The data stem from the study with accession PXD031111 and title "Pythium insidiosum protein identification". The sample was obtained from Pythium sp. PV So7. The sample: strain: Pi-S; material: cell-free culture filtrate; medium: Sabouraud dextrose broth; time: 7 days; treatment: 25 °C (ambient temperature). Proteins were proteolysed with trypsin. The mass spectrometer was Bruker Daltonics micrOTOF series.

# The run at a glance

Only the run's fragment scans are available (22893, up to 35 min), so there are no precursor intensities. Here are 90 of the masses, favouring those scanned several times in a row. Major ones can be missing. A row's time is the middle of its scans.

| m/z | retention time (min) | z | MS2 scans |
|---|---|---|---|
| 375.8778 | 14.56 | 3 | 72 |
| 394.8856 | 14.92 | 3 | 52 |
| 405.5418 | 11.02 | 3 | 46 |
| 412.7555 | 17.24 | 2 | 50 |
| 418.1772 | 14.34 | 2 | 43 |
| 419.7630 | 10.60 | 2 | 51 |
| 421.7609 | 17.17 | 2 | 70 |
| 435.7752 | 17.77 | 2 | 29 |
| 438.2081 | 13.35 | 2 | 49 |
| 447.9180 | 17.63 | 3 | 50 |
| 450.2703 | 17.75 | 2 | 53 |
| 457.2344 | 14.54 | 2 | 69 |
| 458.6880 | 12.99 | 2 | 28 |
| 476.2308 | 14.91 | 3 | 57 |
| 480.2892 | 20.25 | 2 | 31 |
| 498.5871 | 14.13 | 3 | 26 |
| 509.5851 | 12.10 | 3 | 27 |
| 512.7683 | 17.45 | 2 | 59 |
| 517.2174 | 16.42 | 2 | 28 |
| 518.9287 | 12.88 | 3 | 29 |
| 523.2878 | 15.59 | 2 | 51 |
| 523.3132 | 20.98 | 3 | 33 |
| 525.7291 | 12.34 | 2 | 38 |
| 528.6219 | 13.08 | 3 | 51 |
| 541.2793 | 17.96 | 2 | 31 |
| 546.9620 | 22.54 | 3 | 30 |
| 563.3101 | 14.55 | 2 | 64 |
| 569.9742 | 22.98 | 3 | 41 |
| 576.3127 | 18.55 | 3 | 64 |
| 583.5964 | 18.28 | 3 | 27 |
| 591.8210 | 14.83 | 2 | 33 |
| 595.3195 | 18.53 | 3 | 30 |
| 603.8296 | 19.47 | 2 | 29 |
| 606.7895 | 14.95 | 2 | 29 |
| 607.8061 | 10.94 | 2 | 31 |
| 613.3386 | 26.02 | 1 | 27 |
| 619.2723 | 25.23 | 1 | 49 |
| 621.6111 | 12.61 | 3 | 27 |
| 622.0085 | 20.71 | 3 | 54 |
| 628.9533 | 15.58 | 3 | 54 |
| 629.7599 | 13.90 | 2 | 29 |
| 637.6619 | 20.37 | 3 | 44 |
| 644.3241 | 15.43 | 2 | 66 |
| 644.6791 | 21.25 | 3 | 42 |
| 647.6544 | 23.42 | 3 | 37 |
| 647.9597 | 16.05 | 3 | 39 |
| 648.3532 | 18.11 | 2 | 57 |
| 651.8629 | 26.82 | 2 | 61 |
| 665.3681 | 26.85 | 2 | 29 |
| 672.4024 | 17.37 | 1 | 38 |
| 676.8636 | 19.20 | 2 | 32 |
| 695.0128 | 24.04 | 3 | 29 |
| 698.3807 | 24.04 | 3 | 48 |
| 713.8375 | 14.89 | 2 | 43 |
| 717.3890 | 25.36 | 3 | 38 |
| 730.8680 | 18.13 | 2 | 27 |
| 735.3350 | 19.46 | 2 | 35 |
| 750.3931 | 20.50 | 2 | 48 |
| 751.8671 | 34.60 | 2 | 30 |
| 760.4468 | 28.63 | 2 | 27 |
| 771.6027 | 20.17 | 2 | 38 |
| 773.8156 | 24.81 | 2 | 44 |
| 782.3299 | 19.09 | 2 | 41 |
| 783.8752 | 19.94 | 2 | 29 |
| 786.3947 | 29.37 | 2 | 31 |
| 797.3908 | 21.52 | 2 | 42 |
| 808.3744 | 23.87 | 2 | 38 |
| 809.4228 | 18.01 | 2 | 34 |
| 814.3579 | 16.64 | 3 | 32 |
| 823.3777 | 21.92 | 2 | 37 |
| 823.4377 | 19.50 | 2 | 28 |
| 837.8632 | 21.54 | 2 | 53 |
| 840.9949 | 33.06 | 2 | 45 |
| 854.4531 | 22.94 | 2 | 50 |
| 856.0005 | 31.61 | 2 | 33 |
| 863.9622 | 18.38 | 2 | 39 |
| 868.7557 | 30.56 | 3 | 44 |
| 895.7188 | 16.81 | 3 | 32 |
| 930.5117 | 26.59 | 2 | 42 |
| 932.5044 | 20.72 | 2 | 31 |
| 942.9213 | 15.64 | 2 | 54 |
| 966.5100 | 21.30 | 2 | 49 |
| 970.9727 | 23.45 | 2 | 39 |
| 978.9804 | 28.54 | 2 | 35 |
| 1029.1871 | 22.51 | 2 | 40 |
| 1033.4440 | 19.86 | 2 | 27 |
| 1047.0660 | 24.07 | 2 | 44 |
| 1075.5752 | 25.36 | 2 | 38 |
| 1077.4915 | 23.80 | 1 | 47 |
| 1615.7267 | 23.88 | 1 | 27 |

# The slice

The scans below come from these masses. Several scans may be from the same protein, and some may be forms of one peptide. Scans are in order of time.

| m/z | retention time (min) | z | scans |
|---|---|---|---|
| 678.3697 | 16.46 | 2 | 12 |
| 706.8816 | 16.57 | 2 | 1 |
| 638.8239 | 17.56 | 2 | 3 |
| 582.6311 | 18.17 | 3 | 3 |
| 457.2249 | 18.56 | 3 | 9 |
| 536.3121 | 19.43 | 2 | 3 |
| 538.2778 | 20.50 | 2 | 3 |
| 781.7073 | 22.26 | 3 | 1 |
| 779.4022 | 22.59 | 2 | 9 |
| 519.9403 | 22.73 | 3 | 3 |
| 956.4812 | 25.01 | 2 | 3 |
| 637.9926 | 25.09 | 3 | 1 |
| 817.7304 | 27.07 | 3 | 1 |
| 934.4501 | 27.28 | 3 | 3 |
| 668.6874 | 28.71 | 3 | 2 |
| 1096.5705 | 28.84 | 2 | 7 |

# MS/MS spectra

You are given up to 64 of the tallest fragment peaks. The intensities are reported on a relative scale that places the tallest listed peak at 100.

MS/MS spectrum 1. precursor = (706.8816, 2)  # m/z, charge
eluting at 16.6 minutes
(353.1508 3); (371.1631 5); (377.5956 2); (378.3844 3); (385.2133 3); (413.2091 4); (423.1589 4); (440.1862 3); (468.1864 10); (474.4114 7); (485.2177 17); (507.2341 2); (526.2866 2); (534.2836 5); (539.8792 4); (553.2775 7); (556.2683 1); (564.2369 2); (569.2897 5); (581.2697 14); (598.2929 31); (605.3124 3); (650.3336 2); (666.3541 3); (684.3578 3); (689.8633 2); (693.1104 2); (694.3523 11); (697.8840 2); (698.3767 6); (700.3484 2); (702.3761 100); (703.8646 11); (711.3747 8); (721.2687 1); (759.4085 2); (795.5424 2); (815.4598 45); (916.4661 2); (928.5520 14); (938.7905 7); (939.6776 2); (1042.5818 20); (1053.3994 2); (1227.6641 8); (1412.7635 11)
Candidate: [Carbamidomethyl]-GAGQNIIPASTGAAK, 25%
From: Glyceraldehyde-3-phosphate dehydrogenase (Poli38472_003025, A0A8K1C619, Pythium oligandrum), if the peptide is right
Annotation: 534.2836 is y6, 702.3761 is y8, 815.4598 is y9, 928.5520 is y10, 1042.5818 is y11, 1227.6641 is y13, 371.1631 is b4, 598.2929 is b6, 711.3747 is b7, 684.3578 is y8-H2O, 353.1508 is b4-H2O, 468.1864 is b5-NH3, 581.2697 is b6-NH3, 694.3523 is b7-NH3

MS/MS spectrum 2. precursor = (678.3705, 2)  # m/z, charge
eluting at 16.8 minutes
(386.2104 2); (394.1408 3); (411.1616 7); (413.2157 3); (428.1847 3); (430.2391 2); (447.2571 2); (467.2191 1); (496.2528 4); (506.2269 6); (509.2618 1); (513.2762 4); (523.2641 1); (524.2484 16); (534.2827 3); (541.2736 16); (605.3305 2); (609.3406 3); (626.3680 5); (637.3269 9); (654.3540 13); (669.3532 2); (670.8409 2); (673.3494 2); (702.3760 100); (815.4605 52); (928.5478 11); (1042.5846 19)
Candidate: GAGQNIIPASTGAAK, 99%
From: Glyceraldehyde-3-phosphate dehydrogenase (Poli38472_003025, A0A8K1C619, Pythium oligandrum)
Annotation: 447.2571 is y5, 534.2827 is y6, 605.3305 is y7, 702.3760 is y8, 815.4605 is y9, 928.5478 is y10, 1042.5846 is y11, 428.1847 is b5, 541.2736 is b6, 654.3540 is b7, 513.2762 is y11-NH3^2, 411.1616 is b5-NH3, 523.2641 is b6-H2O, 524.2484 is b6-NH3, 637.3269 is b7-NH3, 669.3532 is precursor-H2O^2, 413.2157 is int GQNI

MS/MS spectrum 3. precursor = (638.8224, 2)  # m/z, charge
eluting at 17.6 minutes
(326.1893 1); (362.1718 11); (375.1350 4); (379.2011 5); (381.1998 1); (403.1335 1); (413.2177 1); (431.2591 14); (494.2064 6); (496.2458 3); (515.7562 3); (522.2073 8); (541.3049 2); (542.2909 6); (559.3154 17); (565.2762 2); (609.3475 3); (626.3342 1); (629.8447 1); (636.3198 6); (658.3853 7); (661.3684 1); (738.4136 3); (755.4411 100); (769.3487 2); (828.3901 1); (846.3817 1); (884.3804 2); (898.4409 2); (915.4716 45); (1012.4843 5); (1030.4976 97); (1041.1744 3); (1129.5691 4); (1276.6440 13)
Candidate: FVDC[Carbamidomethyl]PVQGNIK, 99%
From: Expansin-like EG45 domain-containing protein (P43SY_006843, A0AAD5LCP8, Pythium insidiosum)
Annotation: 431.2591 is y4, 559.3154 is y5, 658.3853 is y6, 755.4411 is y7, 915.4716 is y8, 1030.4976 is y9, 515.7562 is y9^2, 1129.5691 is y10, 565.2762 is y10^2, 362.1718 is b3, 522.2073 is b4, 846.3817 is b7, 542.2909 is y5-NH3, 738.4136 is y7-NH3, 898.4409 is y8-NH3, 1012.4843 is y9-H2O, 494.2064 is a4, 1276.6440 is precursor, 375.1350 is int VDC[Carbamidomethyl], 413.2177 is int QGNI

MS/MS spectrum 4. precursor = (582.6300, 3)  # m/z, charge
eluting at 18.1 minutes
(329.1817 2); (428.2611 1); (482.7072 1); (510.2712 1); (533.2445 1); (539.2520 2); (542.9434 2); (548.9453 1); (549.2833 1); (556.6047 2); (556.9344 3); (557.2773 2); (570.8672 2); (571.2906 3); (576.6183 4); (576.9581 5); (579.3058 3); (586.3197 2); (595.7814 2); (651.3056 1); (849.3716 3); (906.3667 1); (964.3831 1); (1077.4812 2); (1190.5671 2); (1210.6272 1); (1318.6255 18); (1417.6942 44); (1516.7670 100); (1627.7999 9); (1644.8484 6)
Candidate: TQVVQILDRC[Carbamidomethyl]PEC[Carbamidomethyl]K, 99%
From: Expansin-like EG45 domain-containing protein (P43SY_006843, A0AAD5LCP8, Pythium insidiosum)
Annotation: 533.2445 is y4, 849.3716 is y6, 964.3831 is y7, 482.7072 is y7^2, 1077.4812 is y8, 539.2520 is y8^2, 1190.5671 is y9, 595.7814 is y9^2, 1318.6255 is y10, 1417.6942 is y11, 1516.7670 is y12, 1644.8484 is y13, 548.9453 is y13^3, 329.1817 is b3, 651.3056 is y10-NH3^2, 1627.7999 is y13-NH3, 576.6183 is precursor-H2O^3, 576.9581 is precursor-NH3^3, 549.2833 is y13^3 isotope

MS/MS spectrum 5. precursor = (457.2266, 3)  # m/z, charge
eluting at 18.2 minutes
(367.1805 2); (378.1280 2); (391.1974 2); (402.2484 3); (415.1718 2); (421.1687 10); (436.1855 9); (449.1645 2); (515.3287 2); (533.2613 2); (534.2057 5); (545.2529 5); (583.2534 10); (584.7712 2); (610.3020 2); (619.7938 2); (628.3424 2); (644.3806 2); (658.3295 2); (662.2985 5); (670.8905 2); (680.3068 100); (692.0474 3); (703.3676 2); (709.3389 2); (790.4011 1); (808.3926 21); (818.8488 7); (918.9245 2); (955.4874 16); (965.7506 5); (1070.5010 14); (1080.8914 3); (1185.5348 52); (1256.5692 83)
Candidate: unassigned

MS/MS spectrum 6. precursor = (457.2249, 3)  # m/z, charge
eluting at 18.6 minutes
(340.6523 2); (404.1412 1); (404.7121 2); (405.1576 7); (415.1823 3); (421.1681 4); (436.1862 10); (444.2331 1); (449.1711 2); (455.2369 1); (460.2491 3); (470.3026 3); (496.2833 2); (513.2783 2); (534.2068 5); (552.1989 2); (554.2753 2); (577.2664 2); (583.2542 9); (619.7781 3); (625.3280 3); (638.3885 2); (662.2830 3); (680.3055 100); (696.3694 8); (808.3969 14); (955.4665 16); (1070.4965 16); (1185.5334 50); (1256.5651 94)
Candidate: unassigned

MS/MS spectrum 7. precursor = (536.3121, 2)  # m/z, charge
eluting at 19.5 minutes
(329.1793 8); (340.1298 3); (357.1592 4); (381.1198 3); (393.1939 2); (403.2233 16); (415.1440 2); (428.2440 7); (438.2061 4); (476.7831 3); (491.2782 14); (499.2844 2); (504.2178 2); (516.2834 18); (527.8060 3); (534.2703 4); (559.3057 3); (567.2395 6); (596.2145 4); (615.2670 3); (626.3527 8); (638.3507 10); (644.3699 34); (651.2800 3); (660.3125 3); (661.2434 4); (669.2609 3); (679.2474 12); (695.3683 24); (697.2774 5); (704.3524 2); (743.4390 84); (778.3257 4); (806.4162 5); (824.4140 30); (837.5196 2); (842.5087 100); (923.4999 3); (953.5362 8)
Compared with scan 4, this peptide measures about 674.26 Da lighter. Recurring here: that scan's b3. Shifted by that mass: that scan's y8 to 403.2233 (y3 here), y10 to 644.3699 (y5 here), y11 to 743.4390 (y6 here), y12 to 842.5087 (y7 here).
Candidate: TQVVQILDR, 95%
From: Expansin-like EG45 domain-containing protein (P43SY_006843, A0AAD5LCP8, Pythium insidiosum)
Annotation: 403.2233 is y3, 644.3699 is y5, 743.4390 is y6, 842.5087 is y7, 329.1793 is b3, 428.2440 is b4, 499.2844 is y4-NH3, 626.3527 is y5-H2O, 953.5362 is y8-NH3, 476.7831 is y8-H2O^2, 527.8060 is precursor-NH3^2

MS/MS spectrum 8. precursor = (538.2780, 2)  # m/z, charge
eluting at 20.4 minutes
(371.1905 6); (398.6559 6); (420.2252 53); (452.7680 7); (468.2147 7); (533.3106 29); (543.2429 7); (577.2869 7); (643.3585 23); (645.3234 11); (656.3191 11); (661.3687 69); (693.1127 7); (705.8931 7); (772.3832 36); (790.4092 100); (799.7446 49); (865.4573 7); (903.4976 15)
Candidate: GDIEQLWSK, 99%
From: Thioredoxin domain-containing protein (P43SY_005165, A0AAD5M4Y7, Pythium insidiosum)
Annotation: 420.2252 is y3, 533.3106 is y4, 661.3687 is y5, 790.4092 is y6, 903.4976 is y7, 543.2429 is b5, 643.3585 is y5-H2O, 371.1905 is int IEQ

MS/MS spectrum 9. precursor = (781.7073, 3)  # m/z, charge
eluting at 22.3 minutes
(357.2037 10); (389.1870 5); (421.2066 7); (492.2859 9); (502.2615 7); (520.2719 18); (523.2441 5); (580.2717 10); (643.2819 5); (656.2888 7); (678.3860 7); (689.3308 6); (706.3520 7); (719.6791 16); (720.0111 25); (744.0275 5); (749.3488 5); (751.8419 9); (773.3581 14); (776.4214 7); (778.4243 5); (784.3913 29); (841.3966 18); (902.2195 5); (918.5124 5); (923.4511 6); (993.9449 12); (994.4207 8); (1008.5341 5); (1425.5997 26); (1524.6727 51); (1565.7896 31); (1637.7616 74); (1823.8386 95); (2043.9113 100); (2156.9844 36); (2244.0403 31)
Candidate: VSIGYWIVNDEDDSKSSDVSK, 90%
From: glucan 1,3-beta-glucosidase (P43SY_005850, A0AAD5M9Y9, Pythium insidiosum)
Annotation: 656.2888 is y12^2, 1425.5997 is y13, 1524.6727 is y14, 1637.7616 is y15, 1823.8386 is y16, 993.9449 is y17^2, 2043.9113 is y18, 2156.9844 is y19, 2244.0403 is y20, 520.2719 is b5, 706.3520 is b6, 918.5124 is b8, 502.2615 is b5-H2O, 492.2859 is a5, 421.2066 is int SIGY

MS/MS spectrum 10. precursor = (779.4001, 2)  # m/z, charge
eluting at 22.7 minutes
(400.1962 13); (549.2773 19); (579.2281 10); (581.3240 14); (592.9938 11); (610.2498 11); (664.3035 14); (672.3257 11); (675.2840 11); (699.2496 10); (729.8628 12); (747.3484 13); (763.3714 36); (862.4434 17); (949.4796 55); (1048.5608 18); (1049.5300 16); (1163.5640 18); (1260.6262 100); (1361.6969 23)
Candidate: VPTPDVSVVDLTC[Carbamidomethyl]R, 99%
From: Glyceraldehyde-3-phosphate dehydrogenase (Poli38472_003025, A0A8K1C619, Pythium oligandrum)
Annotation: 549.2773 is y4, 664.3035 is y5, 763.3714 is y6, 862.4434 is y7, 949.4796 is y8, 1048.5608 is y9, 1163.5640 is y10, 1260.6262 is y11, 1361.6969 is y12, 729.8628 is y13^2, 672.3257 is y12-H2O^2

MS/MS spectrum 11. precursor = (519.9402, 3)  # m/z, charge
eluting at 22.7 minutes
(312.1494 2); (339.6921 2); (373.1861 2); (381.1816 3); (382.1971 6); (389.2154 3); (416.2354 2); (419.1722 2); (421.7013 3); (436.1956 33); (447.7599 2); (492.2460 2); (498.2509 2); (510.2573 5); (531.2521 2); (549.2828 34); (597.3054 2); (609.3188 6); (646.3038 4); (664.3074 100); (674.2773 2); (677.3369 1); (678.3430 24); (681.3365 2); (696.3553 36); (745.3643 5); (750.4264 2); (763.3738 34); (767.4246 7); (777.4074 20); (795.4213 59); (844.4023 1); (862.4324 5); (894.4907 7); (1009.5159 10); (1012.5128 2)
Same neutral mass as scan 10, in a different charge state and at about the same time. The peaks in common include that scan's y4, y5, y6 and y7.
Candidate: VPTPDVSVVDLTC[Carbamidomethyl]R, 95%
From: Glyceraldehyde-3-phosphate dehydrogenase (Poli38472_003025, A0A8K1C619, Pythium oligandrum)
Annotation: 436.1956 is y3, 549.2828 is y4, 664.3074 is y5, 763.3738 is y6, 382.1971 is y6^2, 862.4324 is y7, 681.3365 is y12^2, 510.2573 is b5, 609.3188 is b6, 696.3553 is b7, 795.4213 is b8, 894.4907 is b9, 1009.5159 is b10, 419.1722 is y3-NH3, 646.3038 is y5-H2O, 745.3643 is y6-H2O, 373.1861 is y6-H2O^2, 492.2460 is b5-H2O, 678.3430 is b7-H2O, 777.4074 is b8-H2O, 767.4246 is a8, 498.2509 is int PDVSV

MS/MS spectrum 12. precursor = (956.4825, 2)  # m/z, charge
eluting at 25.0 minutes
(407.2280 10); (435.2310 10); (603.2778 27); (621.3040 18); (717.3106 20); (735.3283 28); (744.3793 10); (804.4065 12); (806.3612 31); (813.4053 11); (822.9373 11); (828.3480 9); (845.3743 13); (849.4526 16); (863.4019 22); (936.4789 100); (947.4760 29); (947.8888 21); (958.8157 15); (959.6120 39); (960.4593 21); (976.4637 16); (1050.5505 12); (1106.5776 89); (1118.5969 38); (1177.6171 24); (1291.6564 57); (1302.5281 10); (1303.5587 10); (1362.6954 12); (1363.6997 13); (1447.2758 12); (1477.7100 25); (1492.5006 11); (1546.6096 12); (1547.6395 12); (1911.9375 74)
Candidate: SSIFDANAGISLNDNFVK, 90%
From: Glyceraldehyde-3-phosphate dehydrogenase (Poli38472_003025, A0A8K1C619, Pythium oligandrum)
Annotation: 849.4526 is y7, 936.4789 is y8, 1106.5776 is y10, 1177.6171 is y11, 1291.6564 is y12, 1362.6954 is y13, 1477.7100 is y14, 435.2310 is b4, 735.3283 is b7, 806.3612 is b8, 863.4019 is b9, 976.4637 is b10, 603.2778 is b6-H2O, 717.3106 is b7-H2O, 845.3743 is b9-H2O, 407.2280 is a4, 947.4760 is precursor-H2O^2, 1911.9375 is precursor, 1363.6997 is y13 isotope

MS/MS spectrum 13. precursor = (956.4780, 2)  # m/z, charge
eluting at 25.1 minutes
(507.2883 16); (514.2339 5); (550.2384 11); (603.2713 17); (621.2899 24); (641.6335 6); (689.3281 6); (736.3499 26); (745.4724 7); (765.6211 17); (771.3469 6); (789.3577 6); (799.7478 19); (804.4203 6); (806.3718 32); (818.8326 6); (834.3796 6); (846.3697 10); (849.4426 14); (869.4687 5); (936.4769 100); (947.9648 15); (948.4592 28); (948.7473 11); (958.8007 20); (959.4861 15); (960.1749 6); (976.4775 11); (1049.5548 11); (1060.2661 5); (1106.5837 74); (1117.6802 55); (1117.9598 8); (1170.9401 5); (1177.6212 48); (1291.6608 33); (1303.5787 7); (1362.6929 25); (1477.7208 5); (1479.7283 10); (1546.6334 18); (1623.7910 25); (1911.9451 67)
Same precursor as scan 12 and at about the same time. The peaks in common include that scan's b10, y7, y8, y10, y11, y12, y13 and y14.
Candidate: SSIFDANAGISLNDNFVK, 99%
From: Glyceraldehyde-3-phosphate dehydrogenase (Poli38472_003025, A0A8K1C619, Pythium oligandrum)
Annotation: 507.2883 is y4, 736.3499 is y6, 849.4426 is y7, 936.4769 is y8, 1049.5548 is y9, 1106.5837 is y10, 1177.6212 is y11, 1291.6608 is y12, 1362.6929 is y13, 1477.7208 is y14, 621.2899 is b6, 806.3718 is b8, 976.4775 is b10, 603.2713 is b6-H2O, 846.3697 is b9-NH3, 947.9648 is precursor-NH3^2, 1911.9451 is precursor, 948.4592 is precursor-NH3^2 isotope

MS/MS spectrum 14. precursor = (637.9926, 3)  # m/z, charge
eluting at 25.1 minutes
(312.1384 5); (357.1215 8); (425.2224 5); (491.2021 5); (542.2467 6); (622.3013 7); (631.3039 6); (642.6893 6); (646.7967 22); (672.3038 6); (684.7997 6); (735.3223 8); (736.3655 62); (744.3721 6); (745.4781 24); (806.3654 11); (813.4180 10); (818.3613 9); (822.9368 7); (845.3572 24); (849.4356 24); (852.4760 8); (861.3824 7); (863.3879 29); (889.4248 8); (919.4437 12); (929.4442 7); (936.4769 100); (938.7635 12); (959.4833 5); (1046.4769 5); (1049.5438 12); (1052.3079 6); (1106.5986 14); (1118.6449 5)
Same neutral mass as scan 12, at another charge and at about the same time. Recurring here: scan 12's b7, b8, b9, y7, y8 and y10.
Candidate: SSIFDANAGISLNDNFVK, 90%
From: Glyceraldehyde-3-phosphate dehydrogenase (Poli38472_003025, A0A8K1C619, Pythium oligandrum)
Annotation: 736.3655 is y6, 849.4356 is y7, 425.2224 is y7^2, 936.4769 is y8, 1049.5438 is y9, 1106.5986 is y10, 735.3223 is b7, 806.3654 is b8, 863.3879 is b9, 919.4437 is y8-NH3, 1046.4769 is b11-NH3

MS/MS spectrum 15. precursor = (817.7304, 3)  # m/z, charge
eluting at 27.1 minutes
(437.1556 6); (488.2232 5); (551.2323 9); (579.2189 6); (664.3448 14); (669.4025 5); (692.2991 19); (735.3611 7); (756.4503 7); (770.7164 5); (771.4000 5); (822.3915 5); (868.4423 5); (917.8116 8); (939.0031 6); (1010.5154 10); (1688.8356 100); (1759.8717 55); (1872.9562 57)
Candidate: AAC[Carbamidomethyl]EFLAPDFGDDDRALLDALR, 60%
From: Lysosomal Pro-X carboxypeptidase (P43SY_003503, A0AAD5LGG9, Pythium insidiosum), if the peptide is right
Annotation: 1688.8356 is y15, 1759.8717 is y16, 1872.9562 is y17, 1010.5154 is y18^2

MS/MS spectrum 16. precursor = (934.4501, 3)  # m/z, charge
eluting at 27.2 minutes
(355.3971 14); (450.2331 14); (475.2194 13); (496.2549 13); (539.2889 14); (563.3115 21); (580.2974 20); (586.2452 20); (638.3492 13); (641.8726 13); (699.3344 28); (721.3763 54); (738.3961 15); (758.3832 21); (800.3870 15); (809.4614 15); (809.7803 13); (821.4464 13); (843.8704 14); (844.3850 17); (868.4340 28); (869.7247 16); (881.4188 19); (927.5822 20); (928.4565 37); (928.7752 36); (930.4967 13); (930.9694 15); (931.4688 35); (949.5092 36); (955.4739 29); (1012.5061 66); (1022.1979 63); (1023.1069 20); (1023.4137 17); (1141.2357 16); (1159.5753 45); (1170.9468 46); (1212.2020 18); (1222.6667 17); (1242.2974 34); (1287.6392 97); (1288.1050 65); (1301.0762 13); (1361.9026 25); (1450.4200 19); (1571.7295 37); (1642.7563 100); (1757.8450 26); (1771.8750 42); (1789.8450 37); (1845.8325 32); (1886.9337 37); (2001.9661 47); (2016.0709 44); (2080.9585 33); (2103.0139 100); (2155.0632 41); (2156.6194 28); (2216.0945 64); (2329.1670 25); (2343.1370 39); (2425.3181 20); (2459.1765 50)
Candidate: NLDDQLTDEELREAFGSFGTITSSR, 99%
From: Polyadenylate-binding protein (P43SY_002767, A0AAD5MAI5, Pythium insidiosum)
Annotation: 450.2331 is y4, 563.3115 is y5, 721.3763 is y7, 955.4739 is y9, 1012.5061 is y10, 1159.5753 is y11, 580.2974 is y11^2, 758.3832 is y14^2, 1886.9337 is y17, 2001.9661 is y18, 2103.0139 is y19, 2216.0945 is y20, 2459.1765 is y22, 586.2452 is b5, 699.3344 is b6, 800.3870 is b7, 1571.7295 is b13, 1642.7563 is b14, 1789.8450 is b15, 2080.9585 is b18, 928.4565 is precursor-H2O^3, 928.7752 is precursor-NH3^3

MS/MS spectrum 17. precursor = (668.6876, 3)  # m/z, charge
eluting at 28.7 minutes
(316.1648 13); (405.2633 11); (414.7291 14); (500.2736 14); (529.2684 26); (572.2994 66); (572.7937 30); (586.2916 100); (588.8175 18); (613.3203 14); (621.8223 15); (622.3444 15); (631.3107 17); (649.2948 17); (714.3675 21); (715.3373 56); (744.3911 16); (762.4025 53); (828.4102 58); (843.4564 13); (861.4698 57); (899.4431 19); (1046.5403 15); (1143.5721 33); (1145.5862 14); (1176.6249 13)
Candidate: FTLTDAIVPFALEGPQER, 90%
From: beta-glucosidase (P43SY_005026, A0AAD5QA88, Pythium insidiosum)
Annotation: 529.2684 is y4, 586.2916 is y5, 715.3373 is y6, 828.4102 is y7, 899.4431 is y8, 1046.5403 is y9, 1143.5721 is y10, 572.2994 is y10^2, 621.8223 is y11^2, 762.4025 is b7, 861.4698 is b8, 1176.6249 is b11, 613.3203 is y11-NH3^2, 631.3107 is b6-H2O, 744.3911 is b7-H2O, 843.4564 is b8-H2O, 316.1648 is int PFA

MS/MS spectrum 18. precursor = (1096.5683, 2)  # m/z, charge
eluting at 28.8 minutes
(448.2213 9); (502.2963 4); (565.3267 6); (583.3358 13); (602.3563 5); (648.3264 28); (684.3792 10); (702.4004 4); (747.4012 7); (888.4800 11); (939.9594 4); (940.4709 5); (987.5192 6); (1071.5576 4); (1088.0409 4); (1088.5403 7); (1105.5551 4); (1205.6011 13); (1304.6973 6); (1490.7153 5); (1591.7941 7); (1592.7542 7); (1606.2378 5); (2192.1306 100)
Candidate: unassigned

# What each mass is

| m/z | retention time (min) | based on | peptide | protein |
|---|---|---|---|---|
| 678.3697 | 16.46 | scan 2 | GAGQNIIPASTGAAK | Glyceraldehyde-3-phosphate dehydrogenase (A0A8K1C619) |
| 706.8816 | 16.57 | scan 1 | [Carbamidomethyl]-GAGQNIIPASTGAAK (only a guess) | Glyceraldehyde-3-phosphate dehydrogenase (A0A8K1C619), if the peptide is right |
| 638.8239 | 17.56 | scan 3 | FVDC[Carbamidomethyl]PVQGNIK | Expansin-like EG45 domain-containing protein (A0AAD5LCP8) |
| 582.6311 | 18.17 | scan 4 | TQVVQILDRC[Carbamidomethyl]PEC[Carbamidomethyl]K | Expansin-like EG45 domain-containing protein (A0AAD5LCP8) |
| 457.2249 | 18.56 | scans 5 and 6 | unknown | - |
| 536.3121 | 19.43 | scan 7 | TQVVQILDR | Expansin-like EG45 domain-containing protein (A0AAD5LCP8) |
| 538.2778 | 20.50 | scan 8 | GDIEQLWSK | Thioredoxin domain-containing protein (A0AAD5M4Y7) |
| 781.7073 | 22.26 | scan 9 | VSIGYWIVNDEDDSKSSDVSK | glucan 1,3-beta-glucosidase (A0AAD5M9Y9) |
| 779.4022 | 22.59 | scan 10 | VPTPDVSVVDLTC[Carbamidomethyl]R | Glyceraldehyde-3-phosphate dehydrogenase (A0A8K1C619) |
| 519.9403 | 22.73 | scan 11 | VPTPDVSVVDLTC[Carbamidomethyl]R | Glyceraldehyde-3-phosphate dehydrogenase (A0A8K1C619) |
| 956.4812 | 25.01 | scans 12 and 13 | SSIFDANAGISLNDNFVK | Glyceraldehyde-3-phosphate dehydrogenase (A0A8K1C619) |
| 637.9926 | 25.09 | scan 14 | SSIFDANAGISLNDNFVK | Glyceraldehyde-3-phosphate dehydrogenase (A0A8K1C619) |
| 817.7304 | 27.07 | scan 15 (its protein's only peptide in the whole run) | AAC[Carbamidomethyl]EFLAPDFGDDDRALLDALR (uncertain) | Lysosomal Pro-X carboxypeptidase (A0AAD5LGG9), if the peptide is right (rests on one peptide) |
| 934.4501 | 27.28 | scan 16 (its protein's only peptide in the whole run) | NLDDQLTDEELREAFGSFGTITSSR | Polyadenylate-binding protein (A0AAD5MAI5) (rests on one peptide) |
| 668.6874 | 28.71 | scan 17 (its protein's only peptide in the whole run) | FTLTDAIVPFALEGPQER | beta-glucosidase (A0AAD5QA88) (rests on one peptide) |
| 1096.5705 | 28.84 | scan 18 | unknown | - |

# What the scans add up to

- Scans 2, 10, 11, 12, 13 and 14: 3 peptides of Glyceraldehyde-3-phosphate dehydrogenase (Poli38472_003025, A0A8K1C619, Pythium oligandrum). These scans cover residues 205-219, 239-252 and 296-313 of its 341 residues. Scan 1 may belong here too.
- Scans 3, 4 and 7: 3 peptides of Expansin-like EG45 domain-containing protein (P43SY_006843, A0AAD5LCP8, Pythium insidiosum). These scans cover residues 94-107 and 135-145 of its 484 residues.